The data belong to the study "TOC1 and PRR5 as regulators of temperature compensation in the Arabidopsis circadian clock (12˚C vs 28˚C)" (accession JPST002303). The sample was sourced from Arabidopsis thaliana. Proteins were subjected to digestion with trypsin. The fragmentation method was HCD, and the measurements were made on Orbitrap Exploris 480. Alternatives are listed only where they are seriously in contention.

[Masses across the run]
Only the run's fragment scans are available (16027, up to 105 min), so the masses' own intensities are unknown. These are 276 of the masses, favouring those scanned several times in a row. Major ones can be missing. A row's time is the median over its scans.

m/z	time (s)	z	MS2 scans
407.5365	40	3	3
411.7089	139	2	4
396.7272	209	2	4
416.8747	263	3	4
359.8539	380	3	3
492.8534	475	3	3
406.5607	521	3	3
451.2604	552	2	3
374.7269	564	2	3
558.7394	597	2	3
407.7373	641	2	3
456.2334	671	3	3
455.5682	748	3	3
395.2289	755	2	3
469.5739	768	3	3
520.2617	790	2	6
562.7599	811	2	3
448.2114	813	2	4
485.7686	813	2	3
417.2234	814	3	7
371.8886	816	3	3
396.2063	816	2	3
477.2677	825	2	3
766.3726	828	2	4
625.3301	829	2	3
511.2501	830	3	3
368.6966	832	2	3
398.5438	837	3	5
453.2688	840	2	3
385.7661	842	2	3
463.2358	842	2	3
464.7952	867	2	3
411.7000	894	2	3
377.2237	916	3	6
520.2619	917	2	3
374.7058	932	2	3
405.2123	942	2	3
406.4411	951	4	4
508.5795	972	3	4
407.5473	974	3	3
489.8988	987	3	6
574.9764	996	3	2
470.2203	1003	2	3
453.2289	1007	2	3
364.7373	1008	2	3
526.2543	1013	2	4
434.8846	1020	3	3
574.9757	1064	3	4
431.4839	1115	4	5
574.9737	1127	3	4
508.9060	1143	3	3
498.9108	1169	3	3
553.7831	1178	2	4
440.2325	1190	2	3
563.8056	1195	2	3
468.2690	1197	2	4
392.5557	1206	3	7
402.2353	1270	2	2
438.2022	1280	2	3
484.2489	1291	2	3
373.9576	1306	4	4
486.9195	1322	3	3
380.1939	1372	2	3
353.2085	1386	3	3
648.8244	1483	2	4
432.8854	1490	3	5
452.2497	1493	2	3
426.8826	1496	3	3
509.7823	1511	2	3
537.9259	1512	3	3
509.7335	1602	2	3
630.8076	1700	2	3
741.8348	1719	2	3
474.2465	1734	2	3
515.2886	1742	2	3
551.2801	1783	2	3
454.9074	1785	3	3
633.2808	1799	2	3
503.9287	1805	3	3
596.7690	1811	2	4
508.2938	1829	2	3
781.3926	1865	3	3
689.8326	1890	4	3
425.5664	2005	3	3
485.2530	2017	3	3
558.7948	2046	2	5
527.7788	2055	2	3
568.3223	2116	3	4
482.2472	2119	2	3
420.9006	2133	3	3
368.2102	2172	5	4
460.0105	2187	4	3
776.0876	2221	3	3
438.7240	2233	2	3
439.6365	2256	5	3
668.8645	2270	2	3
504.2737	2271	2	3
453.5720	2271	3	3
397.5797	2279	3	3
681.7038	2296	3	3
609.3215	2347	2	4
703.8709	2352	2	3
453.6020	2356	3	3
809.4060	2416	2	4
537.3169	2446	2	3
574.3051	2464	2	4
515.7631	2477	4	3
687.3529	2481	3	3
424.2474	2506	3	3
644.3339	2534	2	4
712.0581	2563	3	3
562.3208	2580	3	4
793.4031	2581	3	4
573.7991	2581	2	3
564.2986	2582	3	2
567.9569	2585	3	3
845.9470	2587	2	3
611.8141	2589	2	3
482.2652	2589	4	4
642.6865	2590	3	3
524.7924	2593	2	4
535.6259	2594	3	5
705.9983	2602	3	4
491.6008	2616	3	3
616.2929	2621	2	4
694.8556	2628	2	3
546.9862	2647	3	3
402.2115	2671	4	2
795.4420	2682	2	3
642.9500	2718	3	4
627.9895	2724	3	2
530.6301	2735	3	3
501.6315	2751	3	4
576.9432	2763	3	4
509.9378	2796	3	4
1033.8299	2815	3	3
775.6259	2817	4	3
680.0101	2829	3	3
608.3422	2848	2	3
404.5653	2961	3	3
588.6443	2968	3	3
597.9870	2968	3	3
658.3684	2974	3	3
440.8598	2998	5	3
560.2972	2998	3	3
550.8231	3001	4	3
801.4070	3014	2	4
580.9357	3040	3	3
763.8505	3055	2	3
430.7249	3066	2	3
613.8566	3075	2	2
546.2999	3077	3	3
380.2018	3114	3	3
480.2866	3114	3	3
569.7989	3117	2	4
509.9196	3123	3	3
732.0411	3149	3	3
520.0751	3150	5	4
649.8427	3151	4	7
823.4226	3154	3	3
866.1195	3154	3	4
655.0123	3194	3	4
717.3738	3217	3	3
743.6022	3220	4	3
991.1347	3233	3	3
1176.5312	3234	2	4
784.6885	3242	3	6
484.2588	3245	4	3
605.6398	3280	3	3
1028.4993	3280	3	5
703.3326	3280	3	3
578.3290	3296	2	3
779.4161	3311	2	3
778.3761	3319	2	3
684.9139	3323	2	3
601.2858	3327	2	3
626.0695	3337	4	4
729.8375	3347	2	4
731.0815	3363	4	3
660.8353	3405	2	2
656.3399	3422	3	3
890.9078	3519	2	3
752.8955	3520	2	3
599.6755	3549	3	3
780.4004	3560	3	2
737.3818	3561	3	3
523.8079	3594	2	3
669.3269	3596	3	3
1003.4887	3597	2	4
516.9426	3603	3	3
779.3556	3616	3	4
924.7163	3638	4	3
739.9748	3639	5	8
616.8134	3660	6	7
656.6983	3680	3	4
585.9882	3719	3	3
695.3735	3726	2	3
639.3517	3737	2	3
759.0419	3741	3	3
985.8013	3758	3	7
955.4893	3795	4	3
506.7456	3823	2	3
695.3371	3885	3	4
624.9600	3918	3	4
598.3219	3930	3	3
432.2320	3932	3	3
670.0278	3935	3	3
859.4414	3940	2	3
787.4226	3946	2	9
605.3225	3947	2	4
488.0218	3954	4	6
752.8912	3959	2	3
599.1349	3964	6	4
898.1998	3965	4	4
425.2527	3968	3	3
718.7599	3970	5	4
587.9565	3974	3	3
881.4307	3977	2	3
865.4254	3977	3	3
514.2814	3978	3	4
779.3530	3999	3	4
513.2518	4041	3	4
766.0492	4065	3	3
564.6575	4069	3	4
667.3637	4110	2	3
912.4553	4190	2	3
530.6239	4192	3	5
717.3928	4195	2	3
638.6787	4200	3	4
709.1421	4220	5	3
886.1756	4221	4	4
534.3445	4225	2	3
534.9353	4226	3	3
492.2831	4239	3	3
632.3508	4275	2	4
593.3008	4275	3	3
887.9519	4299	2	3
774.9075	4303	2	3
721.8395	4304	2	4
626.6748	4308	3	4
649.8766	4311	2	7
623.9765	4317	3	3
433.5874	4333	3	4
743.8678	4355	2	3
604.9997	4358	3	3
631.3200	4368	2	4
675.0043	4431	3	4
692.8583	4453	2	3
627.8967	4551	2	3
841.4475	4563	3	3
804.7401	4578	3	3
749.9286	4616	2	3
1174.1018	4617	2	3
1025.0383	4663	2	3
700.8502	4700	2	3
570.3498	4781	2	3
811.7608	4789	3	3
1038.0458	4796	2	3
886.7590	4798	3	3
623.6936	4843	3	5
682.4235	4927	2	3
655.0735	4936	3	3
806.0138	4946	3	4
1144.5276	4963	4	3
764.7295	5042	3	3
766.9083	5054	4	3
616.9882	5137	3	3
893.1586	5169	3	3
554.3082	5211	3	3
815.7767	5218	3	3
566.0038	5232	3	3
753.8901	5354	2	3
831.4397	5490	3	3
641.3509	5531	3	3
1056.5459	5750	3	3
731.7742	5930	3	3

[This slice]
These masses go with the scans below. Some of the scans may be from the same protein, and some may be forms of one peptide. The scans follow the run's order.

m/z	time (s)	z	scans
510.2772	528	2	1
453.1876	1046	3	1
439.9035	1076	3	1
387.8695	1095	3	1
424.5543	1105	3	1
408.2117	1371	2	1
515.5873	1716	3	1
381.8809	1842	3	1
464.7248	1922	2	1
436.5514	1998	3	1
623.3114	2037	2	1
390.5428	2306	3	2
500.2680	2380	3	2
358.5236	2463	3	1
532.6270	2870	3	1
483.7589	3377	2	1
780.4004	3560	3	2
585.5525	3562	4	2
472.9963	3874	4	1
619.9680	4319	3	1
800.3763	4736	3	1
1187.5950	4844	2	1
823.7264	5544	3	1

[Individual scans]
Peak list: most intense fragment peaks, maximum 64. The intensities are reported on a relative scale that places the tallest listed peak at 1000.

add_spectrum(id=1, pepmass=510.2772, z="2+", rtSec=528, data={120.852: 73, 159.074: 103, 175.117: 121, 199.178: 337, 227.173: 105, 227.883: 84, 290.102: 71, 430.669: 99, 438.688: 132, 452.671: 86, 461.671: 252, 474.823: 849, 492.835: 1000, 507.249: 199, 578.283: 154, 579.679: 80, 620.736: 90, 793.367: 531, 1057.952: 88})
Fragment annotation:
- y1, 175.117
- y5, 507.249
- y6, 578.283
- y8, 793.367
- b2, 227.173
- a2, 199.178
Proposed peptide: IINTAGTSSR
Confidence: good, 90%
Close rivals: none
From: Zinc finger AN1 domain-containing stress-associated protein 12 (SAP12, Q67YE6)

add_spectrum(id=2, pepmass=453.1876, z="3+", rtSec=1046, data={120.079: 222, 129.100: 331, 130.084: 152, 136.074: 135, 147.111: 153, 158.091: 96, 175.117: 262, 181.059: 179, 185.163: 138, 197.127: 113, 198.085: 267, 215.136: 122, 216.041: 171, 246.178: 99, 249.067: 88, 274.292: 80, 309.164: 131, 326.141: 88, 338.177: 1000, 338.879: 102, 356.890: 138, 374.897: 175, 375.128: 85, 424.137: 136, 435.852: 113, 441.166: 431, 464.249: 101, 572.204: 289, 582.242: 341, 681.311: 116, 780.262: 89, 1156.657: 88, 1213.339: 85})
Fragment annotation: -
Proposed peptide: no confident match

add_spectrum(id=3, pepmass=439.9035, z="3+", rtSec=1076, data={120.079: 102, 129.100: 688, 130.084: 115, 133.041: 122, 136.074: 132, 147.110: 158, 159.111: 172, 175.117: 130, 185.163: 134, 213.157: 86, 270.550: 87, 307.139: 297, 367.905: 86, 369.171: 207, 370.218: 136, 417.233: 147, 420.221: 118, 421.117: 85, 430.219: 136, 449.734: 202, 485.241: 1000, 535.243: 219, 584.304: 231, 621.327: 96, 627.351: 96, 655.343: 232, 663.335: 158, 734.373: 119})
Fragment annotation:
- y1, 147.110
- y2, 307.139
- y3, 420.221
- y4, 535.243
- y5, 663.335
- y6, 734.373
- b3, 370.218
- b4, 485.241
- b5, 584.304
- b6, 655.343
- b8^2, 449.734
- y1-18, 129.100
- y1-17, 130.084
- b2-17^2, 120.079
- a6, 627.351
- imm(C(cam)), 133.041
Proposed peptide: RVNDVAKDIC[Carbamidomethyl]K
Confidence: firm, 99%
Close rivals: none
From: Trifunctional UDP-glucose 4,6-dehydratase/UDP-4-keto-6-deoxy-D-glucose 3,5-epimerase/UDP-4-keto-L-rhamnose-reductase RHM1 (RHM1, Q9SYM5)

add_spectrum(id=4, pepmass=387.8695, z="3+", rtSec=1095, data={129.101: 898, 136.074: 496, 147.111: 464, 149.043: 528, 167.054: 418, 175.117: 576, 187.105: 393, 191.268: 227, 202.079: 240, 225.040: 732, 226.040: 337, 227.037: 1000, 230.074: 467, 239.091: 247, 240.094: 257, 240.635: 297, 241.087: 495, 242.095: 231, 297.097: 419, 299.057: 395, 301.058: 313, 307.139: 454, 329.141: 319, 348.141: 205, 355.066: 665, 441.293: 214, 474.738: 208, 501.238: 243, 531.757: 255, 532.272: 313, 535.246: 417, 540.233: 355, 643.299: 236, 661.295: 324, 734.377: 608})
Relative to scan 3, the neutral mass is about 156.10 Da lighter. Recurring here: that scan's y1, y2, y4 and y6. Shifted by that mass: that scan's b4 to 329.141 (b3 here).
Fragment annotation:
- y1, 147.111
- y2, 307.139
- y4, 535.246
- y6, 734.377
- y8^2, 474.738
- y9^2, 531.757
- b3, 329.141
- y1-18, 129.101
Proposed peptide: VNDVAKDIC[Carbamidomethyl]K
Confidence: firm, 99%
Close rivals: none
From: Trifunctional UDP-glucose 4,6-dehydratase/UDP-4-keto-6-deoxy-D-glucose 3,5-epimerase/UDP-4-keto-L-rhamnose-reductase RHM1 (RHM1, Q9SYM5)

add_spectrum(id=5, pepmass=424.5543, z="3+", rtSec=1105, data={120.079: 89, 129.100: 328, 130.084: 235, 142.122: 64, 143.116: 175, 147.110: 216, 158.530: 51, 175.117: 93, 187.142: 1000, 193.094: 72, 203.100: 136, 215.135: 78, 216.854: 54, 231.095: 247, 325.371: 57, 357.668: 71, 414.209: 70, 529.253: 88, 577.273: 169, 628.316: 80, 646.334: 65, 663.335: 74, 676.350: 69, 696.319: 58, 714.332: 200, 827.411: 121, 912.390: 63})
Fragment annotation:
- y1, 147.110
- y5, 577.273
- y6, 714.332
- y6^2, 357.668
- y7, 827.411
- y7^2, 414.209
- y9^2, 529.253
- b2, 215.135
- y1-18, 129.100
- y1-17, 130.084
- y6-18, 696.319
- a2, 187.142
- int. TE-28, 203.100
- int. TE, 231.095
Proposed peptide: TITEIHTEAEK
Confidence: firm, 99%
Close rivals: none
From: Eukaryotic translation initiation factor isoform 4G-1 (EIF(ISO)4G1, Q93ZT6)

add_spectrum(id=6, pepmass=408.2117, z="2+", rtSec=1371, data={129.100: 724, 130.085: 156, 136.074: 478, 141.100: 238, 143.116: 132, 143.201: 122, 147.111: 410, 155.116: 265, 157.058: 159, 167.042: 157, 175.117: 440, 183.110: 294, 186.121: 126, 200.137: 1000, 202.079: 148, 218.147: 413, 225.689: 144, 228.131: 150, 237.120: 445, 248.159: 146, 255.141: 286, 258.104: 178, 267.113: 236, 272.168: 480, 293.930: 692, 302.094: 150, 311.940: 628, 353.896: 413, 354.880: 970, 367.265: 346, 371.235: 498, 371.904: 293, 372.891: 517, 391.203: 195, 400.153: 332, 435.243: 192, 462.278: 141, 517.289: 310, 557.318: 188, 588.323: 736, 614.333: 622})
Fragment annotation:
- y1, 175.117
- y2, 272.168
- y3, 371.235
- y5, 614.333
- b2, 202.079
- y2-17, 255.141
Proposed peptide: SNGWVPR
Confidence: firm, 99%
Close rivals: none
From: Eukaryotic translation initiation factor isoform 4G-1 (EIF(ISO)4G1, Q93ZT6)

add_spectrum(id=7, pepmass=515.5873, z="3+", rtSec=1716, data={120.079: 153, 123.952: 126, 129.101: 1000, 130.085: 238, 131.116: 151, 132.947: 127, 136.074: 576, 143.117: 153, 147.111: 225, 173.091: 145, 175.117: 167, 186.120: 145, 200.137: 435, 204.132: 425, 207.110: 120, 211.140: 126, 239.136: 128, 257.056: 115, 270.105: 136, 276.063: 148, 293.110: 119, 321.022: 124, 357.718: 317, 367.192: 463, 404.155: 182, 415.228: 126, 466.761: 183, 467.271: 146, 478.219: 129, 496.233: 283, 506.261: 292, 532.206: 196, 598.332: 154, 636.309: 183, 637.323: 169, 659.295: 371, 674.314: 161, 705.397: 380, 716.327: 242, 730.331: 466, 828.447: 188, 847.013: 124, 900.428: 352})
Fragment annotation:
- y1, 147.111
- y2, 204.132
- y3, 367.192
- y4, 496.233
- y5, 659.295
- y6, 730.331
- y8, 900.428
- y11^2, 636.309
- y12^2, 716.327
- y1-18, 129.101
- y1-17, 130.085
- y2-18, 186.120
- y4-18, 478.219
- int. C[Carbamidomethyl]DK, 404.155
- imm(Y), 136.074
Proposed peptide: IC[Carbamidomethyl]DKQGIAYEYGK
Confidence: firm, 99%
Close rivals: none
From: Trifunctional UDP-glucose 4,6-dehydratase/UDP-4-keto-6-deoxy-D-glucose 3,5-epimerase/UDP-4-keto-L-rhamnose-reductase RHM1 (RHM1, Q9SYM5)

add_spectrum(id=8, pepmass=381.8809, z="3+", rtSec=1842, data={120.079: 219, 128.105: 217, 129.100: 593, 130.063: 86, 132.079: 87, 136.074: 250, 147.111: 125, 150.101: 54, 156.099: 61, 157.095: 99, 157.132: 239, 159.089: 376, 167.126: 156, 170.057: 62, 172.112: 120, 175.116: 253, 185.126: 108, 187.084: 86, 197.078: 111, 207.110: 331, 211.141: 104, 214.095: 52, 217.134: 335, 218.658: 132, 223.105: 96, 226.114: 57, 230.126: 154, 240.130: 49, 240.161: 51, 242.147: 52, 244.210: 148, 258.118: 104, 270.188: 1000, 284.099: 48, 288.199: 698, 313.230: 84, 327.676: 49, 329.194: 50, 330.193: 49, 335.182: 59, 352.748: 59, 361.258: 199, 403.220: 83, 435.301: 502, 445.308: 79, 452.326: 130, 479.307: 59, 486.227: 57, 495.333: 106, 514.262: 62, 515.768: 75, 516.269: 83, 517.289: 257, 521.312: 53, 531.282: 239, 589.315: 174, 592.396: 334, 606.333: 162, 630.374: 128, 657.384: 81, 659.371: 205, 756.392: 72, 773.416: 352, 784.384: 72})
Fragment annotation:
- y1, 175.116
- y2, 288.199
- y3, 403.220
- y4, 531.282
- y5, 659.371
- y5^2, 330.193
- y6, 773.416
- y8^2, 515.768
- b2, 185.126
- y2-18, 270.188
- y6-17, 756.392
- a2, 157.132
- int. NKQD, 486.227
- imm(W), 159.089
- y8^2+i, 516.269
Proposed peptide: LAWNKQDLR
Confidence: firm, 99%
Close rivals: none
From: Protein TRANSPARENT TESTA GLABRA 1 (TTG1, Q9XGN1)

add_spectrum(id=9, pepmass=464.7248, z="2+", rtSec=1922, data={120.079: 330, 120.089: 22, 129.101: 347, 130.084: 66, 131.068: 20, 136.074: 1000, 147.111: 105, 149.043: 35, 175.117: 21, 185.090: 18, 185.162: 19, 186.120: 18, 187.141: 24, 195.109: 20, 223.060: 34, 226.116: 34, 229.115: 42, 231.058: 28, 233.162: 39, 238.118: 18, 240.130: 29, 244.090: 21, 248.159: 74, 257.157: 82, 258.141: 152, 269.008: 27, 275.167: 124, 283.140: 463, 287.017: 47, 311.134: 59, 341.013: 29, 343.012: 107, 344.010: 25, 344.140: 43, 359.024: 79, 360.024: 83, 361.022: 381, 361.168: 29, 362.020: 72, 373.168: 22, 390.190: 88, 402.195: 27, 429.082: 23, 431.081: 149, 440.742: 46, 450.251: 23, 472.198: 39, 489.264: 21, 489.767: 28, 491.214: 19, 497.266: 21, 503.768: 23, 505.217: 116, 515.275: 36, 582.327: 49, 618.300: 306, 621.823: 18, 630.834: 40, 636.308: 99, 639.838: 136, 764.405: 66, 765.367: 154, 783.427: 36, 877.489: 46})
Fragment annotation:
- y1, 147.111
- y2, 275.167
- y3, 390.190
- y4, 505.217
- y5, 618.300
- y6, 765.367
- b2, 311.134
- y1-18, 129.101
- y1-17, 130.084
- y2-18, 257.157
- y2-17, 258.141
- y3-17, 373.168
- a2, 283.140
- int. LD, 229.115
- int. DD, 231.058
- int. DQ, 244.090
- int. LDD, 344.140
- int. LDDQ, 472.198
- imm(F), 120.079
- imm(Y), 136.074
Proposed peptide: YFLDDQK
Confidence: firm, 98%
Close rivals: none
From: Trifunctional UDP-glucose 4,6-dehydratase/UDP-4-keto-6-deoxy-D-glucose 3,5-epimerase/UDP-4-keto-L-rhamnose-reductase RHM1 (RHM1, Q9SYM5) (or a close relative)

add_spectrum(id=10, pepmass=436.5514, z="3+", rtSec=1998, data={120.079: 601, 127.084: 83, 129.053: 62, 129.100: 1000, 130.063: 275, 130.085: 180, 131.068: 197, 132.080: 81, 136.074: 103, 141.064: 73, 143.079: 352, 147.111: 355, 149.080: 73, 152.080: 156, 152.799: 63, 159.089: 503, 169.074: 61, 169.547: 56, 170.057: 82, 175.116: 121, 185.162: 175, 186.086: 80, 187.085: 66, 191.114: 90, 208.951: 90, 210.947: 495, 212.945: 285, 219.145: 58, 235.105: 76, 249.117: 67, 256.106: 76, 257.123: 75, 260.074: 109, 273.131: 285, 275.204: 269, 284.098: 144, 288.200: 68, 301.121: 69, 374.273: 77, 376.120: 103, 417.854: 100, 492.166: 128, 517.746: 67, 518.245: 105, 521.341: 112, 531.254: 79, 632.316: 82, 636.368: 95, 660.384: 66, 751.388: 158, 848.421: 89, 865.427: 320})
Fragment annotation:
- y1, 147.111
- y2, 275.204
- y3, 374.273
- y4, 521.341
- y5, 636.368
- y6, 751.388
- y7, 865.427
- b2, 143.079
- b3, 257.123
- y1-18, 129.100
- y1-17, 130.085
- y7-17, 848.421
- y8-17^2, 517.746
- int. NDDF, 492.166
- imm(F), 120.079
- imm(W), 159.089
Proposed peptide: AANWNDDFVKK
Confidence: firm, 99%
Close rivals: none
From: Inactive GDSL esterase/lipase-like protein 23 (GLL23, Q8W4H8)

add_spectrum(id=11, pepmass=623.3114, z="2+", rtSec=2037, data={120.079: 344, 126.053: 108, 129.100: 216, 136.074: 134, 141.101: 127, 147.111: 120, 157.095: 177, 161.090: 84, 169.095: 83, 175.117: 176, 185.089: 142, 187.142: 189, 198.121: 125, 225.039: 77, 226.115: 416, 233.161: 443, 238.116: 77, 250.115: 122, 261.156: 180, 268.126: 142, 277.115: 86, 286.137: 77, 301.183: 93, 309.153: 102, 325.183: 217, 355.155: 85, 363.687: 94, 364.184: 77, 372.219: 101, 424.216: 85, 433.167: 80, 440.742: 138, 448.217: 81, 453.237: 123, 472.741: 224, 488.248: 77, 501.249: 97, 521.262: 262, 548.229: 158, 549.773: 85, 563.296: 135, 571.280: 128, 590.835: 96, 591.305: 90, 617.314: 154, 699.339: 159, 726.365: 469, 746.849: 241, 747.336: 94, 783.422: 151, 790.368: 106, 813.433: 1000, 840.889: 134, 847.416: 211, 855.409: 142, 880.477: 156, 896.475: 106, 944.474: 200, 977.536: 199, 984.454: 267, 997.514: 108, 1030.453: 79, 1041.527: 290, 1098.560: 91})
Fragment annotation:
- y1, 175.117
- y5, 617.314
- y7, 813.433
- b2, 185.089
- b3, 286.137
- b4, 433.167
- y8-64, 896.475
- y9-64, 997.514
- y10-17^2, 571.280
- b3-18, 268.126
- a2, 157.095
- precursor-64^2, 591.305
Proposed peptide: SPTM[Oxidation]PVAELER
Confidence: firm, 99%
Close rivals: none
From: Protein TRANSPARENT TESTA GLABRA 1 (TTG1, Q9XGN1)

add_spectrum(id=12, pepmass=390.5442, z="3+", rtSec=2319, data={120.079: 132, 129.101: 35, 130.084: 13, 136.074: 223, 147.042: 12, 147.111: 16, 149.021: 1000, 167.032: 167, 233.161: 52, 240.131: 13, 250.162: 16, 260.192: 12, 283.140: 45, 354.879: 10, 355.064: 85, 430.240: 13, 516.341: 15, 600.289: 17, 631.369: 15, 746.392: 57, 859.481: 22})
Compared with scan 9, this peptide measures about 241.18 Da heavier. Recurring here: that scan's y1. Shifted by that mass: scan 9's y2 to 516.341 (y4 here), y3 to 631.369 (y5 here), y4 to 746.392 (y6 here), y5 to 859.481 (y7 here).
Fragment annotation:
- y1, 147.111
- y2, 260.192
- y4, 516.341
- y5, 631.369
- y6, 746.392
- y7, 859.481
- y7^2, 430.240
- y1-18, 129.101
- y1-17, 130.084
- y4-17^2, 250.162
- a2, 283.140
- imm(F), 120.079
- imm(Y), 136.074
Proposed peptide: YFLDDQKLK
Confidence: firm, 99%
Close rivals: none
From: Trifunctional UDP-glucose 4,6-dehydratase/UDP-4-keto-6-deoxy-D-glucose 3,5-epimerase/UDP-4-keto-L-rhamnose-reductase RHM1 (RHM1, Q9SYM5) (or a close relative)

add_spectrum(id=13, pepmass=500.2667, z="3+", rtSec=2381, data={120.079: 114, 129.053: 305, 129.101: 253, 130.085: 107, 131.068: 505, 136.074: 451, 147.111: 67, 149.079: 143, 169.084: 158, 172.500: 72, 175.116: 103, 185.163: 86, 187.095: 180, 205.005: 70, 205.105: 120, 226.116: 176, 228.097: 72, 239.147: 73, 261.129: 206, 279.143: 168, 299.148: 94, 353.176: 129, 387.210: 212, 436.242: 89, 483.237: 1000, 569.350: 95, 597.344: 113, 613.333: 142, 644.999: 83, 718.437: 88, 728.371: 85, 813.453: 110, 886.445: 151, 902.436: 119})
Fragment annotation:
- y1, 175.116
- y5, 613.333
- y6, 728.371
- y8, 902.436
- b3, 387.210
- b5, 597.344
- b8, 886.445
- y4-17, 483.237
- b2-17, 239.147
- b2-17^2, 120.079
- a5, 569.350
Proposed peptide: VRMPISSDLNNPR
Confidence: good, 90%
Close rivals: none
From: Trifunctional UDP-glucose 4,6-dehydratase/UDP-4-keto-6-deoxy-D-glucose 3,5-epimerase/UDP-4-keto-L-rhamnose-reductase RHM1 (RHM1, Q9SYM5) (or a close relative)

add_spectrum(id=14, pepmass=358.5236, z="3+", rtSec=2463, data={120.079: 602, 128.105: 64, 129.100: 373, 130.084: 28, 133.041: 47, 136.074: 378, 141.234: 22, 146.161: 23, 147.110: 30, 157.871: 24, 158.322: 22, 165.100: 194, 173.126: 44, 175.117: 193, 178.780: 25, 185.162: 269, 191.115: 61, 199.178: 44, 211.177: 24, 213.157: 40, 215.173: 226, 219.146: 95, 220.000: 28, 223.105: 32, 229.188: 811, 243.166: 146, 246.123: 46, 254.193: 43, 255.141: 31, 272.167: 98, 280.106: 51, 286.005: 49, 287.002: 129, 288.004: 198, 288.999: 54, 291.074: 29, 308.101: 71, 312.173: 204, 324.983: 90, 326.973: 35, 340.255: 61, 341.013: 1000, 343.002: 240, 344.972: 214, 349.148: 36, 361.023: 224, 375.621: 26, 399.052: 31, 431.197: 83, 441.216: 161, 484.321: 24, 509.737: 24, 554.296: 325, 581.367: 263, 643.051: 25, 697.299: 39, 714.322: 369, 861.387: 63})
Fragment annotation:
- y1, 175.117
- y2, 312.173
- y3, 441.216
- y4, 554.296
- y5, 714.322
- y6, 861.387
- y6^2, 431.197
- b2, 213.157
- y5-17, 697.299
- y5-17^2, 349.148
- a2, 185.162
- imm(F), 120.079
- imm(C(cam)), 133.041
Proposed peptide: LVFC[Carbamidomethyl]LEHR
Confidence: firm, 99%
Close rivals: none
From: Zinc finger AN1 domain-containing stress-associated protein 12 (SAP12, Q67YE6)

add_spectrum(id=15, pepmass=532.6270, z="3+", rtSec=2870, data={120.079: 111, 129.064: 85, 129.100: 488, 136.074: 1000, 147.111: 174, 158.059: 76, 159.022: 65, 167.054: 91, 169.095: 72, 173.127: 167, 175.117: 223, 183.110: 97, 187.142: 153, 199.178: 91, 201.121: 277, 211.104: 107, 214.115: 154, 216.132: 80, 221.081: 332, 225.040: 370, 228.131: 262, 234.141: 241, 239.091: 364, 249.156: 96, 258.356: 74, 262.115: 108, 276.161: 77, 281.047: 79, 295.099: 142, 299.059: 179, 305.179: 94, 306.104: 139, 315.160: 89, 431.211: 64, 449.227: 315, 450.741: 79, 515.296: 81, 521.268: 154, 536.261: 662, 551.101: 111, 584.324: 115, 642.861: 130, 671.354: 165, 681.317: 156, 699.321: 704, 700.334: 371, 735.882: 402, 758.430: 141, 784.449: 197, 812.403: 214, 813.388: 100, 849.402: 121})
Fragment annotation:
- y1, 147.111
- y2, 234.141
- y3, 305.179
- y5, 449.227
- y6, 536.261
- y7, 699.321
- y8, 812.403
- b7, 784.449
- y1-18, 129.100
- y2-18, 216.132
- y7-18, 681.317
- imm(Y), 136.074
Proposed peptide: LKNDISLLYSSGASK
Confidence: firm, 98%
Close rivals: none
From: Inactive GDSL esterase/lipase-like protein 23 (GLL23, Q8W4H8)

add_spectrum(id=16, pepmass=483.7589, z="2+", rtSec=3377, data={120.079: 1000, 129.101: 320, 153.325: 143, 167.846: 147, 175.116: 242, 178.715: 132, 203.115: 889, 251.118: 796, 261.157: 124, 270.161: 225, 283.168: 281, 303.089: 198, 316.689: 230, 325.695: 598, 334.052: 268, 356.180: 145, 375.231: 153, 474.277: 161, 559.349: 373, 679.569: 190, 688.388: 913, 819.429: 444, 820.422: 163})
Fragment annotation:
- y1, 175.116
- y3, 375.231
- y5, 559.349
- y6, 688.388
- y7, 819.429
- a2, 251.118
- imm(F), 120.079
Proposed peptide: FMEALSLR
Confidence: firm, 99%
Close rivals: none
From: Zinc finger AN1 domain-containing stress-associated protein 12 (SAP12, Q67YE6)

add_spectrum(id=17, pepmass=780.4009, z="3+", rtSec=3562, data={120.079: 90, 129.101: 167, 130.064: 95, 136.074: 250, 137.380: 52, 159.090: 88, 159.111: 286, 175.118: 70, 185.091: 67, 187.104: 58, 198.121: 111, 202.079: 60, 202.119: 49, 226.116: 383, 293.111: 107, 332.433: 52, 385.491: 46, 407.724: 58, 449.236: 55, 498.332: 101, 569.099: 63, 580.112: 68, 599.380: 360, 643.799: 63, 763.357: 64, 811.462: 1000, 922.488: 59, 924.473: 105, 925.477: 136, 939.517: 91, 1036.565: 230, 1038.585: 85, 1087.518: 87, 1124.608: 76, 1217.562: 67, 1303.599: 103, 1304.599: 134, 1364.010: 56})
Fragment annotation:
- y1, 175.118
- y4, 498.332
- y5, 599.380
- y7, 811.462
- y8, 939.517
- y9, 1036.565
- b8, 924.473
- b9, 1087.518
- b11, 1303.599
- y8-17, 922.488
- b2-18, 226.116
- b11-17^2, 643.799
- int. SP, 185.091
- int. YE, 293.111
- imm(Y), 136.074
- b11+i, 1304.599
Proposed peptide: DKEHSTIIYESPQPDTPLLR
Confidence: good, 90%
Close rivals: none
From: Protein TRANSPARENT TESTA GLABRA 1 (TTG1, Q9XGN1)

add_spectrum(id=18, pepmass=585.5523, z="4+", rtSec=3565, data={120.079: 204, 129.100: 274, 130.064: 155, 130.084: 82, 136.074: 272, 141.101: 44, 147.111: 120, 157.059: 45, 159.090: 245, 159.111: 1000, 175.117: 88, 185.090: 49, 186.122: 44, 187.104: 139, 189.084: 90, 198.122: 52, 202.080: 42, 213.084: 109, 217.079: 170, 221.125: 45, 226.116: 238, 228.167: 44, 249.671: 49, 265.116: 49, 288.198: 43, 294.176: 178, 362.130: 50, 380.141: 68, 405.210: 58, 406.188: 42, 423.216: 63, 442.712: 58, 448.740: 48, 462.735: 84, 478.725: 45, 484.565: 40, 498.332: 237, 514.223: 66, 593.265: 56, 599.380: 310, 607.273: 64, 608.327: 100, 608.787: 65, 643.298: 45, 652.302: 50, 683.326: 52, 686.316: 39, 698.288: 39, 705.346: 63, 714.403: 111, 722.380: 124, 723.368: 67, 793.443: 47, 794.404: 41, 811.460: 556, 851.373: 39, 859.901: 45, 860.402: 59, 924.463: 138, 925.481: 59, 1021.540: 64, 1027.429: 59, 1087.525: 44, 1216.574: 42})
Same neutral mass as scan 17, at another charge and at about the same time. Shared peaks include that scan's b8, b9, y1, y4, y5 and y7.
Fragment annotation:
- y1, 175.117
- y2, 288.198
- y4, 498.332
- y4^2, 249.671
- y5, 599.380
- y6, 714.403
- y7, 811.460
- b8, 924.463
- b8^2, 462.735
- b9, 1087.525
- b10, 1216.574
- b10^2, 608.787
- b11^2, 652.302
- y7-18, 793.443
- b2-18, 226.116
- b11-18^2, 643.298
- int. YES-18, 362.130
- int. YES, 380.141
- int. IYE, 406.188
- imm(Y), 136.074
Proposed peptide: DKEHSTIIYESPQPDTPLLR
Confidence: firm, 99%
Close rivals: none
From: Protein TRANSPARENT TESTA GLABRA 1 (TTG1, Q9XGN1)

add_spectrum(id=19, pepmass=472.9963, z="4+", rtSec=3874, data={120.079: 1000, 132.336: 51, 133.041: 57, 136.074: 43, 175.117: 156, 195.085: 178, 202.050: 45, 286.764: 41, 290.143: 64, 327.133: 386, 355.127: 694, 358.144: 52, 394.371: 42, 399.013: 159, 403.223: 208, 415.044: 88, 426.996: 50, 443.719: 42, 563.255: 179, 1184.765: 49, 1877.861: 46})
Fragment annotation:
- y1, 175.117
- y2, 290.143
- y3, 403.223
- y4, 563.255
- b2, 195.085
- b3, 358.144
- b8^2, 443.719
- imm(C(cam)), 133.041
- imm(Y), 136.074
Proposed peptide: GHYTIGKEIVDLC[Carbamidomethyl]LDR
Confidence: good, 90%
Close rivals: none
From: Tubulin alpha-2 chain (TUBA2, B9DGT7) (or a close relative)

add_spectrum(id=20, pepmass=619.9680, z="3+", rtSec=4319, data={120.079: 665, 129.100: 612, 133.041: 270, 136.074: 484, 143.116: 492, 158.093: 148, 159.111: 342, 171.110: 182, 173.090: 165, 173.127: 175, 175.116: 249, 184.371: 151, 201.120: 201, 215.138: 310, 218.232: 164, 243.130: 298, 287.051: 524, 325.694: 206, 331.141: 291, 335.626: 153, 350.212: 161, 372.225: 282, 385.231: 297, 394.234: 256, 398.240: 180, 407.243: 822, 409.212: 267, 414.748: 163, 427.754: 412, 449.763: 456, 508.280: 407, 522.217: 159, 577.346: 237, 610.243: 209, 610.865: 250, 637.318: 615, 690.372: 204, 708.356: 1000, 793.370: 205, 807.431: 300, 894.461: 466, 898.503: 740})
Fragment annotation:
- y1, 175.116
- y3, 409.212
- y4, 508.280
- y5, 637.318
- y6, 708.356
- y7, 807.431
- y8, 894.461
- b2, 171.110
- b3, 331.141
- y1-17, 158.093
- a2, 143.116
- imm(F), 120.079
- imm(C(cam)), 133.041
Proposed peptide: AVC[Carbamidomethyl]MISNSTSVAEVFSR
Confidence: firm, 99%
Close rivals: none
From: Tubulin alpha-2 chain (TUBA2, B9DGT7) (or a close relative)

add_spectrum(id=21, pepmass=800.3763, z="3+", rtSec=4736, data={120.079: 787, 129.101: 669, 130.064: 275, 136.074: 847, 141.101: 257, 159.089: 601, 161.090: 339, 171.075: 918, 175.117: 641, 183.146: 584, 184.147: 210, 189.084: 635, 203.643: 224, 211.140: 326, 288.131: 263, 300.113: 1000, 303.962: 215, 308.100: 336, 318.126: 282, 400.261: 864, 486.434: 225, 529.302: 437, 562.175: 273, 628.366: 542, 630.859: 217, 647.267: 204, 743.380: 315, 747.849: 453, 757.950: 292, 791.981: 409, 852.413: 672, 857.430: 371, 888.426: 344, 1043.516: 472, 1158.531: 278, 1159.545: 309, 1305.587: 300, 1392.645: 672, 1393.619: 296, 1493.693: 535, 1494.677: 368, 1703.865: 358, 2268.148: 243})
Fragment annotation:
- y1, 175.117
- y3, 400.261
- y4, 529.302
- y5, 628.366
- y7, 857.430
- y8, 1043.516
- y9, 1158.531
- y11, 1392.645
- y12, 1493.693
- y14^2, 852.413
- b2, 189.084
- b3, 318.126
- b2-18, 171.075
- b3-18, 300.113
- a2, 161.090
- int. PL-28, 183.146
- int. PL, 211.140
- int. FC[Carbamidomethyl], 308.100
- imm(F), 120.079
- imm(W), 159.089
Proposed peptide: TSEFC[Carbamidomethyl]APLTSFDWNDVEPKR
Confidence: good, 90%
Close rivals: none
From: Protein TRANSPARENT TESTA GLABRA 1 (TTG1, Q9XGN1)

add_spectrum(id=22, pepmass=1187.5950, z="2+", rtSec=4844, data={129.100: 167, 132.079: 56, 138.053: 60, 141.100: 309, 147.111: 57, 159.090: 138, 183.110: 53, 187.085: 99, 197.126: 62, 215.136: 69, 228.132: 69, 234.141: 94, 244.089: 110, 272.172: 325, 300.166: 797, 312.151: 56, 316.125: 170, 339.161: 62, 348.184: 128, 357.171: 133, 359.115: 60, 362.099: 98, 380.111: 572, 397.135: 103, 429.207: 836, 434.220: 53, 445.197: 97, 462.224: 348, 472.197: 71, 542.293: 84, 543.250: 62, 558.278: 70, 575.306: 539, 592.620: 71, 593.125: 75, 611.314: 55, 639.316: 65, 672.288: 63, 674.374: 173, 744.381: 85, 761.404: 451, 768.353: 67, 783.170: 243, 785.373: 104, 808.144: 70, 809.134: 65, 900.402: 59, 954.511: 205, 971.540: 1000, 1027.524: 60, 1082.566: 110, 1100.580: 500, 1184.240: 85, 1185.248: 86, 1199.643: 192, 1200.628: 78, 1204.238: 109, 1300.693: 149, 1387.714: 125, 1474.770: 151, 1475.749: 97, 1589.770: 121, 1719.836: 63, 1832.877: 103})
Fragment annotation:
- y1, 147.111
- y2, 234.141
- y3, 348.184
- y4, 462.224
- y5, 575.306
- y6, 674.374
- y7, 761.404
- y9, 971.540
- y10, 1100.580
- y11, 1199.643
- y12, 1300.693
- y13, 1387.714
- y14, 1474.770
- y15, 1589.770
- y17, 1832.877
- b2, 300.166
- b3, 429.207
- b4, 542.293
- b6, 785.373
- b7, 900.402
- y1-18, 129.100
- y4-17, 445.197
- y5-17, 558.278
- y7-17, 744.381
- y9-17, 954.511
- y10-18, 1082.566
- b6-17, 768.353
- a2, 272.172
- int. IN, 228.132
- int. NE, 244.089
- int. WE, 316.125
- int. EIN-18, 339.161
- int. EIN, 357.171
- int. NED, 359.115
- int. INED, 472.197
- int. WEIN, 543.250
- imm(W), 159.090
Proposed peptide: LWEINEDSSTVEPISVLNNSK
Confidence: firm, 99%
Close rivals: none
From: Protein TRANSPARENT TESTA GLABRA 1 (TTG1, Q9XGN1)

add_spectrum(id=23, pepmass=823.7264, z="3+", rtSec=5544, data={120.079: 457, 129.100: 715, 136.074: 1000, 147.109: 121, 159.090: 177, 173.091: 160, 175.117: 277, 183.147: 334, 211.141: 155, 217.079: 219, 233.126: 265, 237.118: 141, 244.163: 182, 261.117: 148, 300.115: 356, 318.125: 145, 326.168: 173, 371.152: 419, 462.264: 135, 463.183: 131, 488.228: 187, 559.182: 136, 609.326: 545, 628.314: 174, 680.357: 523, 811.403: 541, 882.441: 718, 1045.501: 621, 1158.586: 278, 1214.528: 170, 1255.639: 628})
Fragment annotation:
- y1, 175.117
- y4, 462.264
- y5, 609.326
- y6, 680.357
- y7, 811.403
- y8, 882.441
- y9, 1045.501
- y10, 1158.586
- y11, 1255.639
- y11^2, 628.314
- b2, 217.079
- b3, 318.125
- b5, 488.228
- b3-18, 300.115
- b4-18, 371.152
- int. TA, 173.091
- int. PL-28, 183.147
- int. PL, 211.141
- imm(F), 120.079
- imm(Y), 136.074
Proposed peptide: SETAVTYDSPYPLYAMAFSSLR
Confidence: firm, 99%
Close rivals: none
From: Protein TRANSPARENT TESTA GLABRA 1 (TTG1, Q9XGN1)

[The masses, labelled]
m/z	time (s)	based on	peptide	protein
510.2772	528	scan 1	IINTAGTSSR	SAP12
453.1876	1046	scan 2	unknown	-
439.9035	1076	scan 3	RVNDVAKDIC[Carbamidomethyl]K	RHM1
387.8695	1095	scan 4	VNDVAKDIC[Carbamidomethyl]K	RHM1
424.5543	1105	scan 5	TITEIHTEAEK	EIF(ISO)4G1
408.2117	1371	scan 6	SNGWVPR	EIF(ISO)4G1
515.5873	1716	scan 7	IC[Carbamidomethyl]DKQGIAYEYGK	RHM1
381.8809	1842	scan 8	LAWNKQDLR	TTG1
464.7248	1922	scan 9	YFLDDQK	RHM1 (or a close relative)
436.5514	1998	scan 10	AANWNDDFVKK	GLL23
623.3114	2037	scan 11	SPTM[Oxidation]PVAELER	TTG1
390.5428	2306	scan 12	YFLDDQKLK	RHM1 (or a close relative)
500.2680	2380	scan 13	VRMPISSDLNNPR	RHM1 (or a close relative)
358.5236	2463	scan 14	LVFC[Carbamidomethyl]LEHR	SAP12
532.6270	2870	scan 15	LKNDISLLYSSGASK	GLL23
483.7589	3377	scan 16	FMEALSLR	SAP12
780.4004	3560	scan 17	DKEHSTIIYESPQPDTPLLR	TTG1
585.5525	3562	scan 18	DKEHSTIIYESPQPDTPLLR	TTG1
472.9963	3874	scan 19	GHYTIGKEIVDLC[Carbamidomethyl]LDR	TUBA2 (or a close relative)
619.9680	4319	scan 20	AVC[Carbamidomethyl]MISNSTSVAEVFSR	TUBA2 (or a close relative)
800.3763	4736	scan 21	TSEFC[Carbamidomethyl]APLTSFDWNDVEPKR	TTG1
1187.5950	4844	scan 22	LWEINEDSSTVEPISVLNNSK	TTG1
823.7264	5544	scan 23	SETAVTYDSPYPLYAMAFSSLR	TTG1

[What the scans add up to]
- Scans 1, 14 and 16: 3 peptides of Zinc finger AN1 domain-containing stress-associated protein 12 (SAP12, Q67YE6). These scans cover residues 36-43, 143-152 and 157-164 of its 186 residues.
- Scans 3, 4, 7, 9, 12 and 13: 6 peptides of Trifunctional UDP-glucose 4,6-dehydratase/UDP-4-keto-6-deoxy-D-glucose 3,5-epimerase/UDP-4-keto-L-rhamnose-reductase RHM1 (RHM1, Q9SYM5). These scans cover residues 257-267, 290-298, 403-415 and 538-550 of its 669 residues. 3 of the peptides could also come from a close relative.
- Scans 5 and 6: 2 peptides of Eukaryotic translation initiation factor isoform 4G-1 (EIF(ISO)4G1, Q93ZT6). These scans cover residues 439-445 and 453-463 of its 780 residues.
- Scans 8, 11, 17, 18, 21, 22 and 23: 6 peptides of Protein TRANSPARENT TESTA GLABRA 1 (TTG1, Q9XGN1). These scans cover residues 12-33, 107-147, 205-233 and 252-262 of its 341 residues.
- Scans 10 and 15: 2 peptides of Inactive GDSL esterase/lipase-like protein 23 (GLL23, Q8W4H8). These scans cover residues 141-151 and 189-203 of its 386 residues.
- Scans 19 and 20: 2 peptides of Tubulin alpha-2 chain (TUBA2, B9DGT7). These scans cover residues 106-121 and 374-390 of its 450 residues. Each could also come from a close relative.